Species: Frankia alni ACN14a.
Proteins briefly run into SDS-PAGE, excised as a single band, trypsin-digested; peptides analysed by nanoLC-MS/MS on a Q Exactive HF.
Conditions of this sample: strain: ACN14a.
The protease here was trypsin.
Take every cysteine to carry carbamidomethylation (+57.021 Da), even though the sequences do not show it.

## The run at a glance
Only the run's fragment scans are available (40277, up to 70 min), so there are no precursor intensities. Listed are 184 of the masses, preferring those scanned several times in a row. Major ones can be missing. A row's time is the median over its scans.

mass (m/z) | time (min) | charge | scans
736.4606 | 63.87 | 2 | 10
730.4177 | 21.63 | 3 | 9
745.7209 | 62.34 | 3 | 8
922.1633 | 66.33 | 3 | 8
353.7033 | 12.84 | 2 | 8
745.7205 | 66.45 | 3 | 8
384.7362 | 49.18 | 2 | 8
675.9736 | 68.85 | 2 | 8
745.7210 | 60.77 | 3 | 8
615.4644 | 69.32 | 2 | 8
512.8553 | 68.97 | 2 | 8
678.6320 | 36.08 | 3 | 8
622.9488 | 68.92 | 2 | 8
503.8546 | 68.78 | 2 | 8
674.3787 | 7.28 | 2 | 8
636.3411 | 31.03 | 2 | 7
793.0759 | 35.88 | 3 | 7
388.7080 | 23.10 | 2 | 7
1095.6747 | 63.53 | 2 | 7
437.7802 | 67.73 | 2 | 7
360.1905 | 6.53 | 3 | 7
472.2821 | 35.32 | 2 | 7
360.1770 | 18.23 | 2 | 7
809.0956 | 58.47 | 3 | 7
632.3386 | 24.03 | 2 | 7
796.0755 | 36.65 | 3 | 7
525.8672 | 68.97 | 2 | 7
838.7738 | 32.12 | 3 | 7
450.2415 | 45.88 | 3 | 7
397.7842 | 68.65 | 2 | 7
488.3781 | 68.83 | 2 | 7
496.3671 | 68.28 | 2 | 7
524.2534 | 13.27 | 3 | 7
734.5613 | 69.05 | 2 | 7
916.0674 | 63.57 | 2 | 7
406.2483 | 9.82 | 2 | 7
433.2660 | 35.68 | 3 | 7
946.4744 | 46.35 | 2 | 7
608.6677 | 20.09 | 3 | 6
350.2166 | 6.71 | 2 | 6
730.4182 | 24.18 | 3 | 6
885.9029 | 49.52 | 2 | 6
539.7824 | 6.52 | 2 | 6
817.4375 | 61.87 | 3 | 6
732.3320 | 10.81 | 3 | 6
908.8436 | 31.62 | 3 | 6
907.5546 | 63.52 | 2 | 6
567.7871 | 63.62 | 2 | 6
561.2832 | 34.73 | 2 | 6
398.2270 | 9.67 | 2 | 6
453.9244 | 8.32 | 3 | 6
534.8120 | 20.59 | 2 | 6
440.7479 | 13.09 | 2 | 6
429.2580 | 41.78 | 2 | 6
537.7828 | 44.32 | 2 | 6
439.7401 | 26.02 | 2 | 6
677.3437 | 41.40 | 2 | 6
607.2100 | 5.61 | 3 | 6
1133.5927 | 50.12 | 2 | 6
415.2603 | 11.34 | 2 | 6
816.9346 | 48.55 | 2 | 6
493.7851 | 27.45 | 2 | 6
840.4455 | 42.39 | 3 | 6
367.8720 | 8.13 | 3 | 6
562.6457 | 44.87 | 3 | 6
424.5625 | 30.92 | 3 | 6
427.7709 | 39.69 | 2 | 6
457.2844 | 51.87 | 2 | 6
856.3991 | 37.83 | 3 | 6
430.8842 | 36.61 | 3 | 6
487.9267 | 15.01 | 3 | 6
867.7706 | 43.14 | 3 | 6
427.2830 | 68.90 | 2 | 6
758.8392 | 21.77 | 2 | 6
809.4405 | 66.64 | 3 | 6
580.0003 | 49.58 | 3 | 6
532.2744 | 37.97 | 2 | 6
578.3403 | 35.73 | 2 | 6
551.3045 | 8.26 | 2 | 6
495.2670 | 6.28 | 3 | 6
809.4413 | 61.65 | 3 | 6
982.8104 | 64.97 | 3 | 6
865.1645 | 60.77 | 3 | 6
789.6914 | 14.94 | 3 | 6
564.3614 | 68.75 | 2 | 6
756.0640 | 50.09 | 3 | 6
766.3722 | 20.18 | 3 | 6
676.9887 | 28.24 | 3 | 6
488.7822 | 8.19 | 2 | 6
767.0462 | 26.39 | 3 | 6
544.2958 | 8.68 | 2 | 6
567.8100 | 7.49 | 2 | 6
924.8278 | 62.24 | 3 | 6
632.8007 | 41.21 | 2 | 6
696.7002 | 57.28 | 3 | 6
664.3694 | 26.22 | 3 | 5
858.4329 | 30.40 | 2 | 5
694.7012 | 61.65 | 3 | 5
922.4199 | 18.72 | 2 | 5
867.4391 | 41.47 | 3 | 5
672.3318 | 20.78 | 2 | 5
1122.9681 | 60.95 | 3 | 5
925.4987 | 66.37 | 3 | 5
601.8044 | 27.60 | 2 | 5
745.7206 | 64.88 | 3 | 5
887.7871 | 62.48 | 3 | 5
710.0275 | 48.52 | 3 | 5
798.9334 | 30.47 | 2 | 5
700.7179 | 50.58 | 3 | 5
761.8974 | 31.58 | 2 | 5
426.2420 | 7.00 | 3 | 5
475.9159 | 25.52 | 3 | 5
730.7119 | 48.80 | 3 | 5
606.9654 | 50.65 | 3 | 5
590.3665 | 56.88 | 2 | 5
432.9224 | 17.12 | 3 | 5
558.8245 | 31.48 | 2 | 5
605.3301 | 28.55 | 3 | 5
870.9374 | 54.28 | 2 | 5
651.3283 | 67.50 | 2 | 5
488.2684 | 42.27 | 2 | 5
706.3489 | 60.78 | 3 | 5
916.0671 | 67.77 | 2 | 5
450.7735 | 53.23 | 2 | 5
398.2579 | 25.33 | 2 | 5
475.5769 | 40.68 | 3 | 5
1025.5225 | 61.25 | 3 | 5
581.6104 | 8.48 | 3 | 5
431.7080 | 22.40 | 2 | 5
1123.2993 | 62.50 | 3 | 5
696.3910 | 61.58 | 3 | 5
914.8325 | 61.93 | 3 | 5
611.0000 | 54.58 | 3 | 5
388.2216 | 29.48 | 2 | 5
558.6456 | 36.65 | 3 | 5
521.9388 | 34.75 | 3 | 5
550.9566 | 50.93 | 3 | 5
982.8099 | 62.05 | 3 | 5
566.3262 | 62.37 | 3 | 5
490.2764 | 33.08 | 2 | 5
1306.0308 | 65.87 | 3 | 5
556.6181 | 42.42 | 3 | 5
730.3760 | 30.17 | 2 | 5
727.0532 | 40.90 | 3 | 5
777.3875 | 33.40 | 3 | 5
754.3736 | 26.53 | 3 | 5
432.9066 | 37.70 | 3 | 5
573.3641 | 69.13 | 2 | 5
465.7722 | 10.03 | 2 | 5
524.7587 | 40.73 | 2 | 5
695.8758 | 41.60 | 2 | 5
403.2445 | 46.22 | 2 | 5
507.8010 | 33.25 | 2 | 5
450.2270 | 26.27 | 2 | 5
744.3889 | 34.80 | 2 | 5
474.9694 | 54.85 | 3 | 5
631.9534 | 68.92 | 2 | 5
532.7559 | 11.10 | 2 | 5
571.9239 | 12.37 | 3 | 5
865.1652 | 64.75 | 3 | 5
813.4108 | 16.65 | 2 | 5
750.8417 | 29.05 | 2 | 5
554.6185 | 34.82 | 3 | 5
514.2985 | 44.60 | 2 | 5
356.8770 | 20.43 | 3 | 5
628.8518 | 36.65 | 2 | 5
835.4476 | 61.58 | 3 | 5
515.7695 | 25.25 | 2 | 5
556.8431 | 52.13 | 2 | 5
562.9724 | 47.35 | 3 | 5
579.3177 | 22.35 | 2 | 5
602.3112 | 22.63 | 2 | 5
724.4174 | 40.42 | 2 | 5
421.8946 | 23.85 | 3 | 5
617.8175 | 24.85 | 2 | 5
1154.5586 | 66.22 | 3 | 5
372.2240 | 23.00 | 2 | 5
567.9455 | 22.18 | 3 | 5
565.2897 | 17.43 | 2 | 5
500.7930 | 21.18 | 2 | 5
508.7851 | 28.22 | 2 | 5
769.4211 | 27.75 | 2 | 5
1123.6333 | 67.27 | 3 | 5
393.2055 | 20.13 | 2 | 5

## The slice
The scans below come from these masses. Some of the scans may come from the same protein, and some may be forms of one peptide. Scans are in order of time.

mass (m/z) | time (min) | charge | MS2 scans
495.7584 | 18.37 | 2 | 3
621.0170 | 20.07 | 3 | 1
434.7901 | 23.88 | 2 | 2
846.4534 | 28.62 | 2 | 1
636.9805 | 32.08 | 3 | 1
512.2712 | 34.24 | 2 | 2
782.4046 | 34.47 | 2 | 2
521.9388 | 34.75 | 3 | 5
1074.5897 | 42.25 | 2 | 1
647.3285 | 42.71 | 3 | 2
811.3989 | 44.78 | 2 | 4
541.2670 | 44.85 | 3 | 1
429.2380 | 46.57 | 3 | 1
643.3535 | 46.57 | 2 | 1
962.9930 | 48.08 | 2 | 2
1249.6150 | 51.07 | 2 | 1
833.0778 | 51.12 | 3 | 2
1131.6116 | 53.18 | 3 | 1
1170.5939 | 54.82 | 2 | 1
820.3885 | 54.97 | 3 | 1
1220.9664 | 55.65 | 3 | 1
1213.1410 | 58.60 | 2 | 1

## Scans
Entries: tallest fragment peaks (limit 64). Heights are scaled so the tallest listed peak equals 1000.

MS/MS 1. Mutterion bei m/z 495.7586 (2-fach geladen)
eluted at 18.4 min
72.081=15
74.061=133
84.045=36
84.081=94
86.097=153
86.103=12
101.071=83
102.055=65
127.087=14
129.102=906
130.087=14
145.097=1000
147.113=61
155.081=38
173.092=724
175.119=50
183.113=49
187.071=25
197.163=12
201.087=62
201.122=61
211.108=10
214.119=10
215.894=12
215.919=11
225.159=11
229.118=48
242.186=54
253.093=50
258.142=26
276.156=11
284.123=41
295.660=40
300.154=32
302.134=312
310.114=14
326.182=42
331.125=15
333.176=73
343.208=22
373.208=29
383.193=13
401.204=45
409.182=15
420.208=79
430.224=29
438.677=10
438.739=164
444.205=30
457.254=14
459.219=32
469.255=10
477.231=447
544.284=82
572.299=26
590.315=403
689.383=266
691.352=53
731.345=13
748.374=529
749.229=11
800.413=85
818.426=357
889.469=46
Candidate: TAEVLGSGEK (firm, 99%)
From: Fructose-bisphosphate aldolase (fbaA, Q0RBA8)
Marked peaks: {"imm V": 72.081, "a1": 74.061, "imm E-H2O": 84.045, "imm K-NH3": 84.081, "imm L/I": 86.097, "imm E": 102.055, "y1-H2O": 129.102, "y1-NH3": 130.087, "a2": 145.097, "y1": 147.113, "b2-H2O": 155.081, "b2": 173.092, "internal GE": 187.071, "internal AE": 201.087, "internal EV-CO": 201.122, "internal EV-H2O": 211.108, "internal EV": 229.118, "y2-H2O": 258.142, "y2": 276.156, "b3-H2O": 284.123, "y6^2+": 295.660, "internal AEV": 300.154, "b3": 302.134, "internal GSGE": 331.125, "y3": 333.176, "a4": 373.208, "b4-H2O": 383.193, "b4": 401.204, "y4": 420.208, "y5-H2O": 459.219, "y5": 477.231, "y6-H2O": 572.299, "y6": 590.315, "y7": 689.383, "y8-H2O": 800.413, "y8": 818.426, "y9": 889.469}
Apparently also in the isolation window: LKGFSNPAR (2+, m/z 495.28): y1 175.119, b2 242.186, y3 343.208, y4 457.254, y5 544.284, y6 691.352, y7 748.374

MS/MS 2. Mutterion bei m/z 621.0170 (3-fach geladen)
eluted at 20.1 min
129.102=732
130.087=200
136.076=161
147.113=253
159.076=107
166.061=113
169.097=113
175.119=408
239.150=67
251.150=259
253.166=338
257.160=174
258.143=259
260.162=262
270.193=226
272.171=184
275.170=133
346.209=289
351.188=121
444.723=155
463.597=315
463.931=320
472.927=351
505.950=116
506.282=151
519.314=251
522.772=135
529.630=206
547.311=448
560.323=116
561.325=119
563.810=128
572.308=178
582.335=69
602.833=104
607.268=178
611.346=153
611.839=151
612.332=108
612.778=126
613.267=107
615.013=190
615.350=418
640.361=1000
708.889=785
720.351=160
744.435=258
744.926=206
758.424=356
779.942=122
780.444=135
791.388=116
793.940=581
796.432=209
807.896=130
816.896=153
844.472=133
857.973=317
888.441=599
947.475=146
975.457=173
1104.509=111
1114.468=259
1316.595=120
Candidate: LRPTILREGQDHVAQK (good, 90%)
From: Fructose-bisphosphate aldolase (fbaA, Q0RBA8)
Marked peaks: {"y1-H2O": 129.102, "y1-NH3": 130.087, "y1": 147.113, "b3-H2O^2+": 175.119, "b2-NH3": 253.166, "y2-H2O": 257.160, "y2-NH3": 258.143, "b2": 270.193, "y2": 275.170, "y3": 346.209, "y5": 582.335, "precursor-H2O^3+": 615.013, "precursor-NH3^3+": 615.350, "b11^2+": 640.361, "b12^2+": 708.889, "b13^2+": 758.424, "b14^2+": 793.940, "y14^2+": 796.432, "b15^2+": 857.973}
Apparently also in the isolation window: RGHPVPDSEPAISDETR (3+, m/z 621.64): b3 351.188, b5 547.311, y5 607.268, y6 720.351, y7 791.388, y8 888.441, y12 1316.595

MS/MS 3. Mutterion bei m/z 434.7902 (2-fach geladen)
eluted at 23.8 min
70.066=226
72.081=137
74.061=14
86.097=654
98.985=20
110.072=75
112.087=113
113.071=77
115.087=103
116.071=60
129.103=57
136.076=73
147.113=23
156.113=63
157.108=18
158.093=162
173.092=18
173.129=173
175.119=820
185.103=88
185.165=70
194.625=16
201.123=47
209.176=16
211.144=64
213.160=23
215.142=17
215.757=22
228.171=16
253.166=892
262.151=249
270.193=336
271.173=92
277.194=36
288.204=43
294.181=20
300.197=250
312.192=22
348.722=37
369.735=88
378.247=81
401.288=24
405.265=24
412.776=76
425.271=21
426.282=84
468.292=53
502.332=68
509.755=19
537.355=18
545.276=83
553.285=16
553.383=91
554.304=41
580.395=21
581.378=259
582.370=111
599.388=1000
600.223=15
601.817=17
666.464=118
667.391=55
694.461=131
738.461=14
Candidate: LRPTILR (tentative, 50%) / IRPTLLR (tentative, 50%)
From: Fructose-bisphosphate aldolase (fbaA, Q0RBA8)
Marked peaks, taking the likeliest candidate: {"imm P": 70.066, "imm T": 74.061, "imm L/I": 86.097, "imm R-NH3": 112.087, "y1-H2O": 157.108, "y1-NH3": 158.093, "y1": 175.119, "b2-NH3": 253.166, "b2": 270.193, "y2-NH3": 271.173, "y2": 288.204, "internal PTI-H2O": 294.181, "y5^2+": 300.197, "internal PTI": 312.192, "y6-NH3^2+": 369.735, "y6^2+": 378.247, "y3": 401.288, "precursor-NH3^2+": 426.282, "b4": 468.292, "y4": 502.332, "a5": 553.383, "b5": 581.378, "y5": 599.388, "a6": 666.464, "b6": 694.461, "y6-NH3": 738.461}

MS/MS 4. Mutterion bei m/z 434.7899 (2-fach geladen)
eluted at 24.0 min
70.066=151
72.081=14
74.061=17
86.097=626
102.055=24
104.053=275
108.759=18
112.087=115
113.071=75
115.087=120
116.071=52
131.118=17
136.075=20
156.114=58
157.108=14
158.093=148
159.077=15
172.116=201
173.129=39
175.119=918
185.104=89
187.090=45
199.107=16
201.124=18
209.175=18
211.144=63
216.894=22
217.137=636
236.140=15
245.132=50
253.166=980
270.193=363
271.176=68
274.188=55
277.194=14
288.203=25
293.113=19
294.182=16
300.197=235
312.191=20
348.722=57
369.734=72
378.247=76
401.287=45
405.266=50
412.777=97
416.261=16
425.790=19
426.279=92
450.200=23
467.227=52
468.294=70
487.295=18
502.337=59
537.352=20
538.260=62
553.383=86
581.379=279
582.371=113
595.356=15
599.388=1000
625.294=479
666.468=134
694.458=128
Candidate: LRPTILR (tentative, 50%) / IRPTLLR (tentative, 50%)
From: Fructose-bisphosphate aldolase (fbaA, Q0RBA8)
Marked peaks, taking the likeliest candidate: {"imm P": 70.066, "imm T": 74.061, "imm L/I": 86.097, "imm R-NH3": 112.087, "y1-H2O": 157.108, "y1-NH3": 158.093, "y1": 175.119, "internal PT": 199.107, "b2-NH3": 253.166, "b2": 270.193, "y2-NH3": 271.176, "y2": 288.203, "internal PTI-H2O": 294.182, "y5^2+": 300.197, "internal PTI": 312.191, "y6-NH3^2+": 369.734, "y6^2+": 378.247, "y3": 401.287, "precursor-H2O^2+": 425.790, "precursor-NH3^2+": 426.279, "b4": 468.294, "y4": 502.337, "a5": 553.383, "b5": 581.379, "y5": 599.388, "a6": 666.468, "b6": 694.458}

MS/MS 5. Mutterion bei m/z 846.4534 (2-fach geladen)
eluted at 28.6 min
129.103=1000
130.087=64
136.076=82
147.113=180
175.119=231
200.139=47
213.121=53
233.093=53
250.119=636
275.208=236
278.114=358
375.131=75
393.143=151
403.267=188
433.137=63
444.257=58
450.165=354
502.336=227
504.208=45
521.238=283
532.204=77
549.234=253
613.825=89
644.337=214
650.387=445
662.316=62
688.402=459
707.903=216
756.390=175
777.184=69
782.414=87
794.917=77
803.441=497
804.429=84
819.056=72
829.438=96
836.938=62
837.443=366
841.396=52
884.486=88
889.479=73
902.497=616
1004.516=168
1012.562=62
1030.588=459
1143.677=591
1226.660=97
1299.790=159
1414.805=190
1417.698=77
Candidate: NYDGVLKVDGEVGAKK (firm, 99%)
From: Fructose-bisphosphate aldolase (fbaA, Q0RBA8)
Marked peaks: {"y1-H2O": 129.103, "y1-NH3": 130.087, "imm Y": 136.076, "y1": 147.113, "internal AK": 200.139, "a2": 250.119, "y2": 275.208, "b2": 278.114, "b3-H2O": 375.131, "b3": 393.143, "y4": 403.267, "b4-NH3": 433.137, "b4": 450.165, "y5": 502.336, "a5": 521.238, "b5-NH3": 532.204, "b5": 549.234, "y13^2+": 650.387, "b6": 662.316, "y7": 688.402, "y14^2+": 707.903, "precursor-H2O^2+": 837.443, "y9-H2O": 884.486, "b8": 889.479, "y9": 902.497, "b9": 1004.516, "y10": 1030.588, "y11": 1143.677, "y14": 1414.805, "b14": 1417.698}

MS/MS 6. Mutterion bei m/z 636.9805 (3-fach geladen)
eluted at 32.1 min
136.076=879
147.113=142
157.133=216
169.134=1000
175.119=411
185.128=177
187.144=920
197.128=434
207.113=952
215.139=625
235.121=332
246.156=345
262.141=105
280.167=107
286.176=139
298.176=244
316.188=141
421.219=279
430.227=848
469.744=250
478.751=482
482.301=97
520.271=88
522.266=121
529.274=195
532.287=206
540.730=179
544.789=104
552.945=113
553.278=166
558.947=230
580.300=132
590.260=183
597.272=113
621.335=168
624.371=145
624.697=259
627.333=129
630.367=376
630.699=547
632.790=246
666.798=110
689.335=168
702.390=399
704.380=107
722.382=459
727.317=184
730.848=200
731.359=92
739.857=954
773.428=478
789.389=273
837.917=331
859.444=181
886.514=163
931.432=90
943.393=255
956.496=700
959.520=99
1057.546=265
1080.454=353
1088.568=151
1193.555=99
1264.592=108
Candidate: AYPVTIALHTDHCPADK (firm, 99%)
From: Fructose-bisphosphate aldolase (fbaA, Q0RBA8)
Marked peaks: {"imm Y": 136.076, "y1": 147.113, "a2": 207.113, "y2": 262.141, "internal PVT-H2O": 280.167, "internal TIA": 286.176, "internal PVT": 298.176, "y4": 430.227, "internal PVTIA": 482.301, "y9^2+": 540.730, "y15^3+": 558.947, "y5": 590.260, "y10^2+": 597.272, "y11^2+": 632.790, "y12^2+": 689.335, "y6": 727.317, "y13-H2O^2+": 730.848, "b13-H2O^2+": 731.359, "y13^2+": 739.857, "y14^2+": 789.389, "y15^2+": 837.917, "y8": 943.393, "y9": 1080.454}
Apparently also in the isolation window: TITPHTVFEAR (2+, m/z 636.34): y1 175.119, b2 215.139, y2 246.156, b3 316.188, y4 522.266, y5 621.335, y6 722.382, y7 859.444, y8 956.496, y9 1057.546

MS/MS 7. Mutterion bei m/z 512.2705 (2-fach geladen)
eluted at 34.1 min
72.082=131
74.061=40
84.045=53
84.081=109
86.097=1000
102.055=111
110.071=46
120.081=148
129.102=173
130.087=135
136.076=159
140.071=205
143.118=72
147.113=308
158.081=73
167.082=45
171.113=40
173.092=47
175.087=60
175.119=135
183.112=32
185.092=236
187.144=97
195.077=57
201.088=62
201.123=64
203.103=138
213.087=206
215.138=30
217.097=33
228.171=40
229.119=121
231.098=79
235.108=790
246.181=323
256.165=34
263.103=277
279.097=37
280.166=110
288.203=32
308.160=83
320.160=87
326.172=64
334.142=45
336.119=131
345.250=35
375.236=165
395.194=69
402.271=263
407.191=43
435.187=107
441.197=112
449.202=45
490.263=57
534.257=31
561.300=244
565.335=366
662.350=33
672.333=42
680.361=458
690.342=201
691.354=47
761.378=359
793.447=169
Candidate: ETLDYGVVK (firm, 99%)
From: Fructose-bisphosphate aldolase (fbaA, Q0RBA8)
Marked peaks: {"imm V": 72.082, "imm T": 74.061, "imm E-H2O": 84.045, "imm K-NH3": 84.081, "imm L/I": 86.097, "a1": 102.055, "y1-H2O": 129.102, "y1-NH3": 130.087, "imm Y": 136.076, "y1": 147.113, "internal TL-CO": 187.144, "internal LD-CO": 201.123, "a2": 203.103, "b2-H2O": 213.087, "internal TL": 215.138, "y2-H2O": 228.171, "internal LD": 229.119, "b2": 231.098, "y2": 246.181, "internal GVV": 256.165, "internal DY": 279.097, "internal YGV": 320.160, "b3-H2O": 326.172, "internal DYG": 336.119, "y3": 345.250, "y4": 402.271, "internal DYGV": 435.187, "b4-H2O": 441.197, "internal LDYG": 449.202, "y5": 565.335, "y6-H2O": 662.350, "y6": 680.361, "y7": 793.447}

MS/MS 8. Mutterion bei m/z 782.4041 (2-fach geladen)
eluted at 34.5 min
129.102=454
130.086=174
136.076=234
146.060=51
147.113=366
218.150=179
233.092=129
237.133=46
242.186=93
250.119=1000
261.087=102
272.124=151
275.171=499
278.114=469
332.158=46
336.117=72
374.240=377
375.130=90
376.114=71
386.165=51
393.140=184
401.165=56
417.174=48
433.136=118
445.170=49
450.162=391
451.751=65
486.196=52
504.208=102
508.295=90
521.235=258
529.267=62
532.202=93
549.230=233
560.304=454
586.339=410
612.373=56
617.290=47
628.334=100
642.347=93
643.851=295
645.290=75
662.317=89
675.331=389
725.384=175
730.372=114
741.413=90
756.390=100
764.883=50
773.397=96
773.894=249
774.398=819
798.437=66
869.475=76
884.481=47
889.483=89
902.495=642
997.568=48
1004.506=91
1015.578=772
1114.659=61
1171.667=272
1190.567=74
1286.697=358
Compared with scan 5, this peptide measures about 128.10 Da lighter. The peaks in common include scan 5's b2, b3, b4, b5, b6, b8, b9 and y1. Moved by the same mass: scan 5's y4 to 275.171 (y3 here), y5 to 374.240 (y4 here), y7 to 560.304 (y6 here), y9 to 774.398 (y8 here), y10 to 902.495 (y9 here).
Candidate: NYDGVLKVDGEVGAK (firm, 99%)
From: Fructose-bisphosphate aldolase (fbaA, Q0RBA8)
Marked peaks: {"y1-H2O": 129.102, "y1-NH3": 130.086, "imm Y": 136.076, "y1": 147.113, "y2": 218.150, "internal LK": 242.186, "a2": 250.119, "b2-NH3": 261.087, "internal DGV": 272.124, "y3": 275.171, "b2": 278.114, "internal YDG": 336.117, "y4": 374.240, "b3-H2O": 375.130, "b3-NH3": 376.114, "b3": 393.140, "internal VDGE": 401.165, "b4-NH3": 433.136, "b4": 450.162, "y9^2+": 451.751, "y10^2+": 508.295, "a5": 521.235, "b5-NH3": 532.202, "b5": 549.230, "y6": 560.304, "y12^2+": 586.339, "y13^2+": 643.851, "b6-NH3": 645.290, "b6": 662.317, "y7": 675.331, "y14^2+": 725.384, "y8-H2O": 756.390, "precursor-H2O^2+": 773.397, "precursor-NH3^2+": 773.894, "y8": 774.398, "y9-H2O": 884.481, "b8": 889.483, "y9": 902.495, "y10-H2O": 997.568, "b9": 1004.506, "y10": 1015.578, "y12": 1171.667, "b11": 1190.567, "y13": 1286.697}

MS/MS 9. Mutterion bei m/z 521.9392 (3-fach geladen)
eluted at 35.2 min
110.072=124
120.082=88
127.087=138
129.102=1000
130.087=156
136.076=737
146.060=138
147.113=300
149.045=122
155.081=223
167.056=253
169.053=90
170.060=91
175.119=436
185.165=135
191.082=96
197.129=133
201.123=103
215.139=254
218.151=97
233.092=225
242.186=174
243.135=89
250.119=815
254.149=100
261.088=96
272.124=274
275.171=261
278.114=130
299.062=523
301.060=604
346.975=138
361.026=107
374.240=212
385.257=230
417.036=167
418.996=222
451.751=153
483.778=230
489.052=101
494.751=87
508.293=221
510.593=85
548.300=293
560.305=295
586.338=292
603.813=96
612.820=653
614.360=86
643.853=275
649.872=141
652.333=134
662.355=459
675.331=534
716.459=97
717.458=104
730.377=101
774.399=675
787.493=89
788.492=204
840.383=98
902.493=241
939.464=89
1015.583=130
The same neutral mass as scan 8, at another charge. The peaks in common include scan 8's y7, y8, y9, y9^2+, y10, y10^2+, y12^2+ and y13^2+.
Candidate: NYDGVLKVDGEVGAK (firm, 99%)
From: Fructose-bisphosphate aldolase (fbaA, Q0RBA8)
Marked peaks: {"y1-H2O": 129.102, "y1-NH3": 130.087, "imm Y": 136.076, "y1": 147.113, "y2-NH3": 201.123, "y2": 218.151, "a2": 250.119, "b2-NH3": 261.088, "internal DGV": 272.124, "y3": 275.171, "b2": 278.114, "y4": 374.240, "y9^2+": 451.751, "y10^2+": 508.293, "y6": 560.305, "y12^2+": 586.338, "y13^2+": 643.853, "y7": 675.331, "y8": 774.399, "y9": 902.493, "y10": 1015.583}

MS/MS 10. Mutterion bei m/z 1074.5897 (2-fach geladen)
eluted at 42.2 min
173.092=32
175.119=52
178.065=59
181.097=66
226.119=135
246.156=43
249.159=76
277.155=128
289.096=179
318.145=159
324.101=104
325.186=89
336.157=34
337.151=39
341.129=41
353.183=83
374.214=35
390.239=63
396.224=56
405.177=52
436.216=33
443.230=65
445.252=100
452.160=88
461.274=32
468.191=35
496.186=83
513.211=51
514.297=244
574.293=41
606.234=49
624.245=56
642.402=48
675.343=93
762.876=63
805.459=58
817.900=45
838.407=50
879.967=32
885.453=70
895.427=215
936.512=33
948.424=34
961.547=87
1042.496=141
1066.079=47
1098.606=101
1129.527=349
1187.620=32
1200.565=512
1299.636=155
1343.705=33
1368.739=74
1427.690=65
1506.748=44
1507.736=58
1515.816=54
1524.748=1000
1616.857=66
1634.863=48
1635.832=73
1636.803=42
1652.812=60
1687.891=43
Candidate: YLLAATFGNVHGVYKPGNVK (good, 90%)
From: Fructose-bisphosphate aldolase (fbaA, Q0RBA8)
Marked peaks: {"a2": 249.159, "b2": 277.155, "b3": 390.239, "b4": 461.274, "y5": 514.297, "y7": 805.459, "y17^2+": 879.967, "y18^2+": 936.512, "y9": 961.547, "precursor-NH3^2+": 1066.079, "y10": 1098.606, "b11": 1187.620, "b13": 1343.705, "y13": 1368.739, "y14": 1515.816, "y15": 1616.857, "b15": 1634.863, "y16": 1687.891}
Apparently also in the isolation window: ATYCQPQVASFGYTEAQAR (2+, m/z 1074.49): b2 173.092, y1 175.119, y2 246.156, b3 336.157, y3 374.214, y4 445.252, b4 496.186, y5 574.293, b5 624.245, y6 675.343, y7 838.407, y8 895.427, b8 948.424, y9 1042.496, y10 1129.527, y11 1200.565, y12 1299.636, y13 1427.690, y14 1524.748, y15 1652.812

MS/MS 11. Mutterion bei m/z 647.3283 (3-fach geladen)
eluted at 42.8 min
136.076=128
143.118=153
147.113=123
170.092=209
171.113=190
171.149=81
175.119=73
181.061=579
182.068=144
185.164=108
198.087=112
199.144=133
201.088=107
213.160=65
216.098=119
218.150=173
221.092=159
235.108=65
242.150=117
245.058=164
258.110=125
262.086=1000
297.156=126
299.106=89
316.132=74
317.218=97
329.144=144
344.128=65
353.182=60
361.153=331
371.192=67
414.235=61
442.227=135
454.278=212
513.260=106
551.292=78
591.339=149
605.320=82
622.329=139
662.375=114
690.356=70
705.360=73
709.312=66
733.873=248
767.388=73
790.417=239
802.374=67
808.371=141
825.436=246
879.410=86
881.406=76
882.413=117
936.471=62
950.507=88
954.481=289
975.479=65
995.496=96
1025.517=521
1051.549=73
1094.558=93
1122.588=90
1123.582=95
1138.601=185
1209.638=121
Candidate: NM[+15.9949]VLGAEALAEYAHHVAK (firm, 99%)
From: Fructose-bisphosphate aldolase (fbaA, Q0RBA8)
Marked peaks: {"imm Y": 136.076, "internal LG-CO": 143.118, "y1": 147.113, "internal LG": 171.113, "internal VL-CO": 185.164, "b2-CH4SO": 198.087, "internal AE": 201.088, "internal VL": 213.160, "y2": 218.150, "internal YA": 235.108, "internal LGA": 242.150, "b2-NH3": 245.058, "internal GAE": 258.110, "b2": 262.086, "b3-CH4SO": 297.156, "y3": 317.218, "internal GAEA": 329.144, "b3-NH3": 344.128, "b3": 361.153, "internal LGAE": 371.192, "y4": 454.278, "y9^2+": 513.260, "y5": 591.339, "y11^2+": 605.320, "y6": 662.375, "y13^2+": 705.360, "y14^2+": 733.873, "y15^2+": 790.417, "b8": 802.374, "y7": 825.436, "y8-H2O": 936.471, "y8": 954.481, "y9": 1025.517, "y10": 1138.601, "y11": 1209.638}

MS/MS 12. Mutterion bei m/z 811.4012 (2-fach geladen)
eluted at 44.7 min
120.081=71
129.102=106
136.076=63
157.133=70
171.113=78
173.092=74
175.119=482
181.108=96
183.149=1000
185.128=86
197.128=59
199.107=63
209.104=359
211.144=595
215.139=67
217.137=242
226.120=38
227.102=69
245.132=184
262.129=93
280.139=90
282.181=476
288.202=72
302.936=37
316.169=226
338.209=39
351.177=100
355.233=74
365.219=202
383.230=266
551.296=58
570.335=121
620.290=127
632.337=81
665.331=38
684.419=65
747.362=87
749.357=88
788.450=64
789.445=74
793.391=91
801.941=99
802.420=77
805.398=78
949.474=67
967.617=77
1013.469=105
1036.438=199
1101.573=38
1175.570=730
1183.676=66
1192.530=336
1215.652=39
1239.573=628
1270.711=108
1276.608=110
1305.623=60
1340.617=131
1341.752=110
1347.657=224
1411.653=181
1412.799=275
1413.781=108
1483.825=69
Candidate: PIATPETYAQM[+15.9949]LDR (good, 90%)
From: Fructose-bisphosphate aldolase (fbaA, Q0RBA8)
Marked peaks: {"imm Y": 136.076, "internal IA-CO": 157.133, "internal TP-CO": 171.113, "internal AT": 173.092, "y1": 175.119, "a2": 183.149, "internal IA": 185.128, "internal TP": 199.107, "b2": 211.144, "internal PE": 227.102, "b3": 282.181, "a4": 355.233, "b4-H2O": 365.219, "b4": 383.230, "y10^2+": 620.290, "y6": 749.357, "y8-CH4SO": 949.474, "y8": 1013.469, "y10-CH4SO": 1175.570, "y10": 1239.573, "y11": 1340.617, "y12-CH4SO": 1347.657, "y12": 1411.653}

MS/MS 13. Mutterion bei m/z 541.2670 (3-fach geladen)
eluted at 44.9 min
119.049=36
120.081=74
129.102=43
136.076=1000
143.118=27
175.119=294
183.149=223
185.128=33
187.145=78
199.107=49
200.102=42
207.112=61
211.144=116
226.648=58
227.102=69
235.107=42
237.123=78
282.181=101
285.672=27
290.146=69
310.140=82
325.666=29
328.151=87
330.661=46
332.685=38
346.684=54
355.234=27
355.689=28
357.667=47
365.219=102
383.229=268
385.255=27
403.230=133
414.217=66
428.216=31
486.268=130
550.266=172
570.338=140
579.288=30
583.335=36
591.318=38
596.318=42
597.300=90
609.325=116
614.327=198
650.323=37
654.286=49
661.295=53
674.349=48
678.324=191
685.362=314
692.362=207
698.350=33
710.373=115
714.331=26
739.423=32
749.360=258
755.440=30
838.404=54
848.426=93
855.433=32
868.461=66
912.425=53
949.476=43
Same neutral mass as scan 12, at another charge and at about the same time. Shared peaks include that scan's b2, b3, b4, y1 and y6.
Candidate: PIATPETYAQM[+15.9949]LDR (firm, 99%)
From: Fructose-bisphosphate aldolase (fbaA, Q0RBA8)
Marked peaks: {"imm Y": 136.076, "y1": 175.119, "a2": 183.149, "internal IA": 185.128, "internal TP": 199.107, "internal AQ": 200.102, "internal YA-CO": 207.112, "b2": 211.144, "internal PE": 227.102, "internal YA": 235.107, "b3": 282.181, "y2": 290.146, "internal TPE-H2O": 310.140, "internal TPE": 328.151, "y5-H2O^2+": 330.661, "a4": 355.234, "b4-H2O": 365.219, "b4": 383.229, "y3": 403.230, "y4-CH4SO": 486.268, "y4": 550.266, "b6-H2O": 591.318, "b6": 609.325, "y5-CH4SO": 614.327, "y5-NH3": 661.295, "y5": 678.324, "y6-CH4SO": 685.362, "b7-H2O": 692.362, "b7": 710.373, "y6": 749.360, "y7-CH4SO": 848.426, "b8-H2O": 855.433, "y7": 912.425, "y8-CH4SO": 949.476}

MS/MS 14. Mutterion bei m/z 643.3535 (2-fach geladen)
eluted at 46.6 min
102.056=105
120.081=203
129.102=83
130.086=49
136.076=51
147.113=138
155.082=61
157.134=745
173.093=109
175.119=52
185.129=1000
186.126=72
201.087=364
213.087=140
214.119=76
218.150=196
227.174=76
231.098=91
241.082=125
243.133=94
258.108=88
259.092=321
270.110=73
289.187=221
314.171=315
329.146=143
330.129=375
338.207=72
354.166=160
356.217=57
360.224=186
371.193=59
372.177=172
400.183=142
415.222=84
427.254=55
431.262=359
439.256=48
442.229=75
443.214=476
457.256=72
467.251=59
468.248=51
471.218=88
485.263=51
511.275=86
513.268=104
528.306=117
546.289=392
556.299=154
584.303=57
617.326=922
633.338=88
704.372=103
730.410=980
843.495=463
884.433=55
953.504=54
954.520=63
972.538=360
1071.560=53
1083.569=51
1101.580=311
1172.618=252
Candidate: IAEELLADAAAAK (firm, 99%)
From: Fructose-bisphosphate aldolase (fbaA, Q0RBA8)
Marked peaks: {"imm E": 102.056, "y1-H2O": 129.102, "y1-NH3": 130.086, "y1": 147.113, "a2": 157.134, "internal AE-CO": 173.093, "b2": 185.129, "internal AE": 201.087, "internal AAA": 214.119, "y2": 218.150, "internal LL": 227.174, "internal EE-CO": 231.098, "internal EE-H2O": 241.082, "internal EL": 243.133, "internal ADA": 258.108, "internal EE": 259.092, "y3": 289.187, "b3": 314.171, "internal ADAA": 329.146, "internal AEE": 330.129, "internal ELL-H2O": 338.207, "internal EEL-H2O": 354.166, "internal ELL": 356.217, "y4": 360.224, "internal LADA": 371.193, "internal EEL": 372.177, "a4": 415.222, "internal ELLA": 427.254, "y5": 431.262, "b4": 443.214, "internal EELL": 485.263, "a5": 528.306, "y6": 546.289, "b5": 556.299, "y7": 617.326, "y8": 730.410, "y9": 843.495, "y10-H2O": 954.520, "y10": 972.538, "y11-H2O": 1083.569, "y11": 1101.580, "y12": 1172.618}

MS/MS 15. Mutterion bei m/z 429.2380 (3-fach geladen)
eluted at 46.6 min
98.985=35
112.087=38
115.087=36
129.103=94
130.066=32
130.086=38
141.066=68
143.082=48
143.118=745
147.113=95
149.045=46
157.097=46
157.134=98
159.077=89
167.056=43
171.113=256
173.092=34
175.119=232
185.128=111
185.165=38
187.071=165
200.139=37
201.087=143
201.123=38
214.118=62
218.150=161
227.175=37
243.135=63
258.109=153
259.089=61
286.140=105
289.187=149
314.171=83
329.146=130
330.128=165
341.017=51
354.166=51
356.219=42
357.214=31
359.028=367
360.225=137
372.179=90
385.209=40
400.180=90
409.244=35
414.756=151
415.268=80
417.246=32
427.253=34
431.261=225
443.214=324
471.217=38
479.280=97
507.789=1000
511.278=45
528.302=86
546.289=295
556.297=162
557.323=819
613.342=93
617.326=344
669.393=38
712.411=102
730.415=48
The same neutral mass as scan 14, in a different charge state and at about the same time. The peaks in common include that scan's y1, y2, y3, y4, y5, y6, y7 and y8.
Candidate: IAEELLADAAAAK (firm, 99%)
From: Fructose-bisphosphate aldolase (fbaA, Q0RBA8)
Marked peaks: {"y1-H2O": 129.103, "y1-NH3": 130.086, "y1": 147.113, "a2": 157.134, "b2": 185.128, "y2-H2O": 200.139, "y2-NH3": 201.123, "internal AAA": 214.118, "y2": 218.150, "internal ADA": 258.109, "y3": 289.187, "b3": 314.171, "internal ADAA": 329.146, "internal AEE": 330.128, "internal EEL-H2O": 354.166, "internal ELL": 356.219, "y4": 360.225, "internal EEL": 372.179, "internal ELLA": 427.253, "y5": 431.261, "b4": 443.214, "a5": 528.302, "y6": 546.289, "b5": 556.297, "y7": 617.326, "y8": 730.415}

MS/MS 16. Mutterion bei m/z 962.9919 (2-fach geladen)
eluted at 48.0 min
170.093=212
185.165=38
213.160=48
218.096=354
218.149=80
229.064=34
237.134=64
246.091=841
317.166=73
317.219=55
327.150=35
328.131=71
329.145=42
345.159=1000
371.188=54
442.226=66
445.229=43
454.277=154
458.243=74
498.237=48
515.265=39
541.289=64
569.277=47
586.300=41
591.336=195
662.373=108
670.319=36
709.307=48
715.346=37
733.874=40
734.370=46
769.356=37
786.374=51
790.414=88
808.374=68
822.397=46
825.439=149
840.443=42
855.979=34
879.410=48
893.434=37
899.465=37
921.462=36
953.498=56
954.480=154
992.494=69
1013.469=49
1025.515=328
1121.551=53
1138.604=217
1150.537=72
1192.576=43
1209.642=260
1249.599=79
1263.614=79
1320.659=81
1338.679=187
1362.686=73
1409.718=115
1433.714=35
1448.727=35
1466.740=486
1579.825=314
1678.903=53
Candidate: NMVLGAEALAEYAHHVAK at M+1 (firm, 99%)
From: Fructose-bisphosphate aldolase (fbaA, Q0RBA8)
Marked peaks: {"internal VL-CO": 185.165, "internal VL": 213.160, "a2": 218.096, "y2": 218.149, "b2-NH3": 229.064, "internal HV": 237.134, "b2": 246.091, "a3": 317.166, "y3": 317.219, "b3-H2O": 327.150, "b3-NH3": 328.131, "internal GAEA": 329.145, "b3": 345.159, "internal AHHV": 445.229, "y4": 454.277, "b4": 458.243, "b5-NH3": 498.237, "b5": 515.265, "b6-NH3": 569.277, "b6": 586.300, "y5": 591.336, "y6": 662.373, "b7": 715.346, "y14^2+": 733.874, "y14^2+ iso1": 734.370, "b8-NH3": 769.356, "b8": 786.374, "y15^2+": 790.414, "y7": 825.439, "b9": 899.465, "y8": 954.480, "y9": 1025.515, "y10": 1138.604, "y11": 1209.642, "y12-H2O": 1320.659, "y12": 1338.679, "y13": 1409.718, "y14-H2O": 1448.727, "y14": 1466.740, "y15": 1579.825, "y16": 1678.903}

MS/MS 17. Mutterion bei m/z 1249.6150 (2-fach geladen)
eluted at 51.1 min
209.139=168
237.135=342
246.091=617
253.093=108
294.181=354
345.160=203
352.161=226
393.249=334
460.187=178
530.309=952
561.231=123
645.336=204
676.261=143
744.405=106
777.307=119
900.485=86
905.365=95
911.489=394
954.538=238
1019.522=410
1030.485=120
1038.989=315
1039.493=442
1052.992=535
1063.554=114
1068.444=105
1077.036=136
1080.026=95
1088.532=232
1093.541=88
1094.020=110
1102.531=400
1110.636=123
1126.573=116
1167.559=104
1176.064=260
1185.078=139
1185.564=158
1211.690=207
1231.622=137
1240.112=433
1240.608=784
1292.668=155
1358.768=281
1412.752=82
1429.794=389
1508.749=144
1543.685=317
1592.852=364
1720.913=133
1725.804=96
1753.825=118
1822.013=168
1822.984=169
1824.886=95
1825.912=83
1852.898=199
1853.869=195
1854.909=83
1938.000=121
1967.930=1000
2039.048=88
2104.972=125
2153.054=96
Candidate: MNVDTDTQYAFTRPIVDHVFK at M+1 (firm, 99%)
From: Fructose-bisphosphate aldolase (fbaA, Q0RBA8)
Marked peaks: {"internal HV-CO": 209.139, "internal HV": 237.135, "b2": 246.091, "internal DH": 253.093, "y2": 294.181, "b3": 345.160, "internal VDH": 352.161, "y3": 393.249, "b4": 460.187, "y4": 530.309, "b5": 561.231, "y5": 645.336, "b6": 676.261, "y6": 744.405, "b7": 777.307, "b8": 905.365, "y15^2+": 911.489, "y8": 954.538, "y17^2+": 1019.522, "b18^2+": 1052.992, "y18^2+": 1077.036, "b19-NH3^2+": 1094.020, "b19^2+": 1102.531, "y9": 1110.636, "y19^2+": 1126.573, "b20-NH3^2+": 1167.559, "b20^2+": 1176.064, "y10": 1211.690, "precursor-H2O^2+": 1240.112, "precursor-NH3^2+": 1240.608, "y11": 1358.768, "y12": 1429.794, "b13": 1543.685, "y13": 1592.852, "y14": 1720.913, "b15": 1753.825, "a16": 1824.886, "b16": 1852.898, "b17": 1967.930, "b18": 2104.972, "y18": 2153.054}

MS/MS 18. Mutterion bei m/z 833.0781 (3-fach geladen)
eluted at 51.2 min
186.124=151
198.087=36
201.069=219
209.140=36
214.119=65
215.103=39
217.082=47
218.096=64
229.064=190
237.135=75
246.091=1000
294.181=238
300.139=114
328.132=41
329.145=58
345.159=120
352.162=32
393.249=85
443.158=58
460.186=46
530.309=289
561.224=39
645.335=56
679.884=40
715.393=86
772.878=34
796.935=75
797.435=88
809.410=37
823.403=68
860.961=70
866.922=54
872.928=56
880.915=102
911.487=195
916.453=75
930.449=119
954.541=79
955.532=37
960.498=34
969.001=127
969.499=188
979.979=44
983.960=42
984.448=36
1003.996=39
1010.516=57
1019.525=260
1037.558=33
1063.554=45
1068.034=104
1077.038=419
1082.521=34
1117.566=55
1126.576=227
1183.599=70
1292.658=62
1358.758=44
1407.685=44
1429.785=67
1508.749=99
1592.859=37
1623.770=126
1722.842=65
Candidate: MNVDTDTQYAFTRPIVDHVFK (firm, 99%)
From: Fructose-bisphosphate aldolase (fbaA, Q0RBA8)
Marked peaks: {"internal NV-CO": 186.124, "internal HV-CO": 209.140, "internal NV": 214.119, "internal VD": 215.103, "internal DT": 217.082, "a2": 218.096, "b2-NH3": 229.064, "internal HV": 237.135, "b2": 246.091, "y2": 294.181, "b3-NH3": 328.132, "internal NVD": 329.145, "b3": 345.159, "internal VDH": 352.162, "y3": 393.249, "b4-NH3": 443.158, "b4": 460.186, "y4": 530.309, "y5": 645.335, "y11^2+": 679.884, "y13^2+": 796.935, "y13^2+ iso1": 797.435, "y14^2+": 860.961, "y15^2+": 911.487, "y8": 954.541, "y16^2+": 969.001, "y16^2+ iso1": 969.499, "y17-H2O^2+": 1010.516, "y17^2+": 1019.525, "y18-H2O^2+": 1068.034, "y18^2+": 1077.038, "y19-H2O^2+": 1117.566, "y19^2+": 1126.576, "y20^2+": 1183.599, "y11": 1358.758, "y12": 1429.785, "y13": 1592.859}

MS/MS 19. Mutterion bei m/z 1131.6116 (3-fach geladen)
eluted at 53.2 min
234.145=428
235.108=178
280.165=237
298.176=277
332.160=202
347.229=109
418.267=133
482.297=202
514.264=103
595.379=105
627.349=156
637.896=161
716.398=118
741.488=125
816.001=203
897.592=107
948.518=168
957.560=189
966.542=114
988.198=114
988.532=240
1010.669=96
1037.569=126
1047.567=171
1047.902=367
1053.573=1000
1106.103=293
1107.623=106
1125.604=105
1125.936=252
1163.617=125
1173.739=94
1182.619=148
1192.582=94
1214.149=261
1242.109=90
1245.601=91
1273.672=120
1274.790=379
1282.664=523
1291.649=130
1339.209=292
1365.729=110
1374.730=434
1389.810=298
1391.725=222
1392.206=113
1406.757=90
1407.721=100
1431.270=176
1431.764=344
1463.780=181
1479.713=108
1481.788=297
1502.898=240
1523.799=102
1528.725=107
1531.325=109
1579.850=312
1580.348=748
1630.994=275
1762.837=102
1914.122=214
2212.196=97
Against scan 6, the neutral mass is about 1483.89 Da heavier. Moved by the same mass, divided by the ion's charge: scan 6's y1 to 1630.994 (y14 here), y4 to 1914.122 (y17 here), y9^2+ to 1282.664 (y22^2+ here), y10^2+ to 1339.209 (y23^2+ here), y11^2+ to 1374.730 (y24^2+ here).
Candidate: AYPVTIALHTDHCPADKLDTYIRPLIAISK (firm, 99%)
From: Fructose-bisphosphate aldolase (fbaA, Q0RBA8)
Marked peaks: {"y2": 234.145, "b2": 235.108, "internal PVT-H2O": 280.165, "internal PVT": 298.176, "b3": 332.160, "y3": 347.229, "y4": 418.267, "internal PVTIA": 482.297, "b5-H2O": 514.264, "internal PVTIAL": 595.379, "b6-H2O": 627.349, "y11^2+": 637.896, "b7": 716.398, "y7": 741.488, "y14^2+": 816.001, "y8": 897.592, "y17^2+": 957.560, "b9": 966.542, "y9": 1010.669, "y18^2+": 1037.569, "y28^3+": 1053.573, "y19^2+": 1106.103, "precursor-H2O^3+": 1125.604, "precursor-NH3^3+": 1125.936, "y20^2+": 1163.617, "y10": 1173.739, "b11": 1182.619, "y21^2+": 1214.149, "y22-H2O^2+": 1273.672, "y11": 1274.790, "y22^2+": 1282.664, "y23^2+": 1339.209, "y24-H2O^2+": 1365.729, "y24^2+": 1374.730, "y12": 1389.810, "y25^2+": 1431.270, "y25^2+ iso1": 1431.764, "b13": 1479.713, "y26^2+": 1481.788, "y13": 1502.898, "b27^2+": 1523.799, "y27^2+": 1531.325, "y28^2+": 1579.850, "b28^2+": 1580.348, "y14": 1630.994, "b16": 1762.837, "y17": 1914.122}

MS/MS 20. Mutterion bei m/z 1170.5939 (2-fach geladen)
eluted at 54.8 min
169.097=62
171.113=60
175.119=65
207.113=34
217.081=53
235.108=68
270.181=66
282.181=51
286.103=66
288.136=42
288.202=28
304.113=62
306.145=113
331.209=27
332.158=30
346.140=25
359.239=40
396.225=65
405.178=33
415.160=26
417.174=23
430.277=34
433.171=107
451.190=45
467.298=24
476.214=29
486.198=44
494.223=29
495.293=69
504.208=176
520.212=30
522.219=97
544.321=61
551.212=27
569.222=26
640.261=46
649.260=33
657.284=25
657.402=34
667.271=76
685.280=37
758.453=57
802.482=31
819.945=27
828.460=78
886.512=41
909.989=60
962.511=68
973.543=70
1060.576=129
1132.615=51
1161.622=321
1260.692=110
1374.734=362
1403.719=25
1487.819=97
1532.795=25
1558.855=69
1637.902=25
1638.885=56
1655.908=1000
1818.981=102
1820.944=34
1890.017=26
Candidate: SESFAYPAINVTSSQTLNAALR (firm, 99%)
From: Fructose-bisphosphate aldolase (fbaA, Q0RBA8)
Marked peaks: {"internal PA": 169.097, "y1": 175.119, "internal SF-CO": 207.113, "b2": 217.081, "internal SF": 235.108, "internal PAI": 282.181, "b3-H2O": 286.103, "internal SFA-H2O": 288.136, "y2": 288.202, "b3": 304.113, "internal SFA": 306.145, "internal AYP": 332.158, "y3": 359.239, "internal PAIN": 396.225, "y4": 430.277, "b4-H2O": 433.171, "a5": 494.223, "internal PAINV": 495.293, "b5-H2O": 504.208, "b5": 522.219, "y5": 544.321, "a6": 657.284, "y6": 657.402, "b6-H2O": 667.271, "b6": 685.280, "y7": 758.453, "y16-NH3^2+": 819.945, "y16^2+": 828.460, "y8": 886.512, "y17^2+": 909.989, "y9": 973.543, "y10": 1060.576, "y11": 1161.622, "y12": 1260.692, "y13": 1374.734, "y14": 1487.819, "y15": 1558.855, "y16-H2O": 1637.902, "y16-NH3": 1638.885, "y16": 1655.908, "y17": 1818.981, "y18": 1890.017}

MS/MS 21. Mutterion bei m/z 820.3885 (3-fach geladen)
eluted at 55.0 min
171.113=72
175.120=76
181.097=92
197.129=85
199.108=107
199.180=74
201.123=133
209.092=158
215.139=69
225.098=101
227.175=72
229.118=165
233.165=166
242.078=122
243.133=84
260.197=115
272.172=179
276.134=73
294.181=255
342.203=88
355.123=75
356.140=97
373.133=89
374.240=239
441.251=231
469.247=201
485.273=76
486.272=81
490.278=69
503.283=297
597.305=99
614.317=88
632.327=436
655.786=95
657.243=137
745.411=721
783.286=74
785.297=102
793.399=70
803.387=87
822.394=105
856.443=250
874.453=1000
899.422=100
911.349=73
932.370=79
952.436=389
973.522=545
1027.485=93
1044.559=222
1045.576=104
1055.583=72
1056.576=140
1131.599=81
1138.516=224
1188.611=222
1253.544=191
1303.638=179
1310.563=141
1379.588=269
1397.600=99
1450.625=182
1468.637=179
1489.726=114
Candidate: EPLFQSHMWDGSAVELEENLK (firm, 99%)
From: Fructose-bisphosphate aldolase (fbaA, Q0RBA8)
Marked peaks: {"internal AV": 171.113, "a2": 199.108, "internal VE-CO": 201.123, "b2-H2O": 209.092, "internal EL-CO": 215.139, "internal SH": 225.098, "internal VE": 229.118, "internal EL": 243.133, "y2": 260.197, "internal FQ": 276.134, "internal VEL": 342.203, "internal EEN-H2O": 355.123, "internal SHM": 356.140, "internal EEN": 373.133, "y3": 374.240, "b4-H2O": 469.247, "y4-H2O": 485.273, "internal PLFQ": 486.272, "y4": 503.283, "b5-H2O": 597.305, "y5-H2O": 614.317, "y5": 632.327, "b11-H2O^2+": 655.786, "y6": 745.411, "y7-H2O": 856.443, "y7": 874.453, "b8-H2O": 952.436, "y8": 973.522, "y9": 1044.559, "y10": 1131.599, "b9-H2O": 1138.516, "y11": 1188.611, "b10-H2O": 1253.544, "y12": 1303.638, "b11-H2O": 1310.563, "b12-H2O": 1397.600, "b13-H2O": 1468.637, "y13": 1489.726}

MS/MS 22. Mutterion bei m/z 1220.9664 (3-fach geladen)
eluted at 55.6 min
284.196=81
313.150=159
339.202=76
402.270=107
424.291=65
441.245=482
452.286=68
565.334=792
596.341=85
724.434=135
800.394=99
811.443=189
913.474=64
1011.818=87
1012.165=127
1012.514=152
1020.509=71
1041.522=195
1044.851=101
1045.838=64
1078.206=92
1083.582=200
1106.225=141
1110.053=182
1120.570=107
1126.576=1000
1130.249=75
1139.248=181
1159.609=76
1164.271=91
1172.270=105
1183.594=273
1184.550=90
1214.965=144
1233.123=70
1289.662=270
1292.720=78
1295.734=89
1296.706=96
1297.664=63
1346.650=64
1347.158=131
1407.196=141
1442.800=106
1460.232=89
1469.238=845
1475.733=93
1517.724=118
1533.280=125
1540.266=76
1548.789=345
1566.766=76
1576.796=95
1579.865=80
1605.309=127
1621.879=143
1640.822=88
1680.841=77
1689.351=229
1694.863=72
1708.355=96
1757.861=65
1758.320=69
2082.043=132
Candidate: LGLPAGSKPFDLVFHGGSGSDLSEIRETLDYGVVK (firm, 99%)
From: Fructose-bisphosphate aldolase (fbaA, Q0RBA8)
Marked peaks: {"b3": 284.196, "internal PAGS": 313.150, "internal GLPA": 339.202, "y4": 402.270, "a5": 424.291, "internal PAGSK": 441.245, "b5": 452.286, "y5": 565.334, "b7": 596.341, "b8": 724.434, "y14^2+": 811.443, "b21^2+": 1020.509, "y20^2+": 1041.522, "b11": 1083.582, "y21^2+": 1110.053, "b23^2+": 1120.570, "y32^3+": 1126.576, "y33^3+": 1164.271, "y22^2+": 1183.594, "precursor-H2O^3+": 1214.965, "y23^2+": 1233.123, "y24^2+": 1289.662, "y11": 1292.720, "b13": 1295.734, "y25^2+": 1347.158, "b14": 1442.800, "y27-H2O^2+": 1460.232, "y27^2+": 1469.238, "y28^2+": 1533.280, "b30-NH3^2+": 1540.266, "b30^2+": 1548.789, "y29^2+": 1576.796, "b15": 1579.865, "y30^2+": 1605.309, "y14": 1621.879, "y31^2+": 1640.822, "y32-NH3^2+": 1680.841, "y32^2+": 1689.351, "b33^2+": 1708.355, "y20": 2082.043}

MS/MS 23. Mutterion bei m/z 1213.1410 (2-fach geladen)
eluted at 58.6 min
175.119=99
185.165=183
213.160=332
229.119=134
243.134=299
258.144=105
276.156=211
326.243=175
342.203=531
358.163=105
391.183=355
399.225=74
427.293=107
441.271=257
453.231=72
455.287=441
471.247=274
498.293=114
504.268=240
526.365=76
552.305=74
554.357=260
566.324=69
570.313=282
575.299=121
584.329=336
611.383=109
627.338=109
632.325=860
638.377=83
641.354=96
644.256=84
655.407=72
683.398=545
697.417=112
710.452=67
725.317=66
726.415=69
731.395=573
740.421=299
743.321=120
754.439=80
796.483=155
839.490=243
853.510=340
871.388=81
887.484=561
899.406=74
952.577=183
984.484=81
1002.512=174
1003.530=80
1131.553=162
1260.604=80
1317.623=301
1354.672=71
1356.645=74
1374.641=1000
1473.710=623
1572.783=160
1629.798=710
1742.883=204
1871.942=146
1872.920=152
Candidate: IVLEVEIGVVGGEEDGVVGAIDEK (firm, 99%)
From: Fructose-bisphosphate aldolase (fbaA, Q0RBA8)
Marked peaks: {"a2": 185.165, "b2": 213.160, "internal EV": 229.119, "internal LE": 243.134, "y2-H2O": 258.144, "y2": 276.156, "b3": 326.243, "internal VLE": 342.203, "internal EVE": 358.163, "y3": 391.183, "internal VEIG": 399.225, "a4": 427.293, "internal VLEV": 441.271, "b4": 455.287, "internal LEVE": 471.247, "y4": 504.268, "a5": 526.365, "b5": 554.357, "y5": 575.299, "y6": 632.325, "a6": 655.407, "b6": 683.398, "y7": 731.395, "b7": 796.483, "b8": 853.510, "y9": 887.484, "b9": 952.577, "y10": 1002.512, "y11": 1131.553, "y12": 1260.604, "y13": 1317.623, "y14": 1374.641, "y15": 1473.710, "y16": 1572.783, "y17": 1629.798, "y18": 1742.883, "y19": 1871.942}

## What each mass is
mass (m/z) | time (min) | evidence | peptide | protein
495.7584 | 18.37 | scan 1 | TAEVLGSGEK | fbaA
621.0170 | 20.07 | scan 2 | LRPTILREGQDHVAQK | fbaA
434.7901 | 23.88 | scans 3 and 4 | LRPTILR (I or L uncertain) | fbaA
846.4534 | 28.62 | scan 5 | NYDGVLKVDGEVGAKK | fbaA
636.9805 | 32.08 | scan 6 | AYPVTIALHTDHCPADK | fbaA
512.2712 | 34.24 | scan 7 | ETLDYGVVK | fbaA
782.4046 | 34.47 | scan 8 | NYDGVLKVDGEVGAK | fbaA
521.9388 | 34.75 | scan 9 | NYDGVLKVDGEVGAK | fbaA
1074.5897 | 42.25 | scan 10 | YLLAATFGNVHGVYKPGNVK | fbaA
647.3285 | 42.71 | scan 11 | NM[+15.9949]VLGAEALAEYAHHVAK | fbaA
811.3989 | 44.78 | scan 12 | PIATPETYAQM[+15.9949]LDR | fbaA
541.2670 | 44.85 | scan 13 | PIATPETYAQM[+15.9949]LDR | fbaA
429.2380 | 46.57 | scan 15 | IAEELLADAAAAK | fbaA
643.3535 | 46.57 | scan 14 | IAEELLADAAAAK | fbaA
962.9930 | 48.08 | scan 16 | NMVLGAEALAEYAHHVAK at M+1 | fbaA
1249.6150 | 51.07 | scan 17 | MNVDTDTQYAFTRPIVDHVFK at M+1 | fbaA
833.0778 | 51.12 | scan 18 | MNVDTDTQYAFTRPIVDHVFK | fbaA
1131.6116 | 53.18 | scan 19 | AYPVTIALHTDHCPADKLDTYIRPLIAISK | fbaA
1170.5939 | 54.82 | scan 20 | SESFAYPAINVTSSQTLNAALR | fbaA
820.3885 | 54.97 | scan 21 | EPLFQSHMWDGSAVELEENLK | fbaA
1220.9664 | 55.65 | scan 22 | LGLPAGSKPFDLVFHGGSGSDLSEIRETLDYGVVK | fbaA
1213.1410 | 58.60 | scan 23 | IVLEVEIGVVGGEEDGVVGAIDEK | fbaA

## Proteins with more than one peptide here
- Scans 1, 2, 3, 4, 5, 6, 7, 8, 9, 10, 11, 12, 13, 14, 15, 16, 17, 18, 19, 20, 21, 22 and 23: 17 peptides of Fructose-bisphosphate aldolase (fbaA, Q0RBA8). These scans cover residues 2-15, 18-39, 67-114, 122-179, 190-199 and 202-309 of its 345 residues.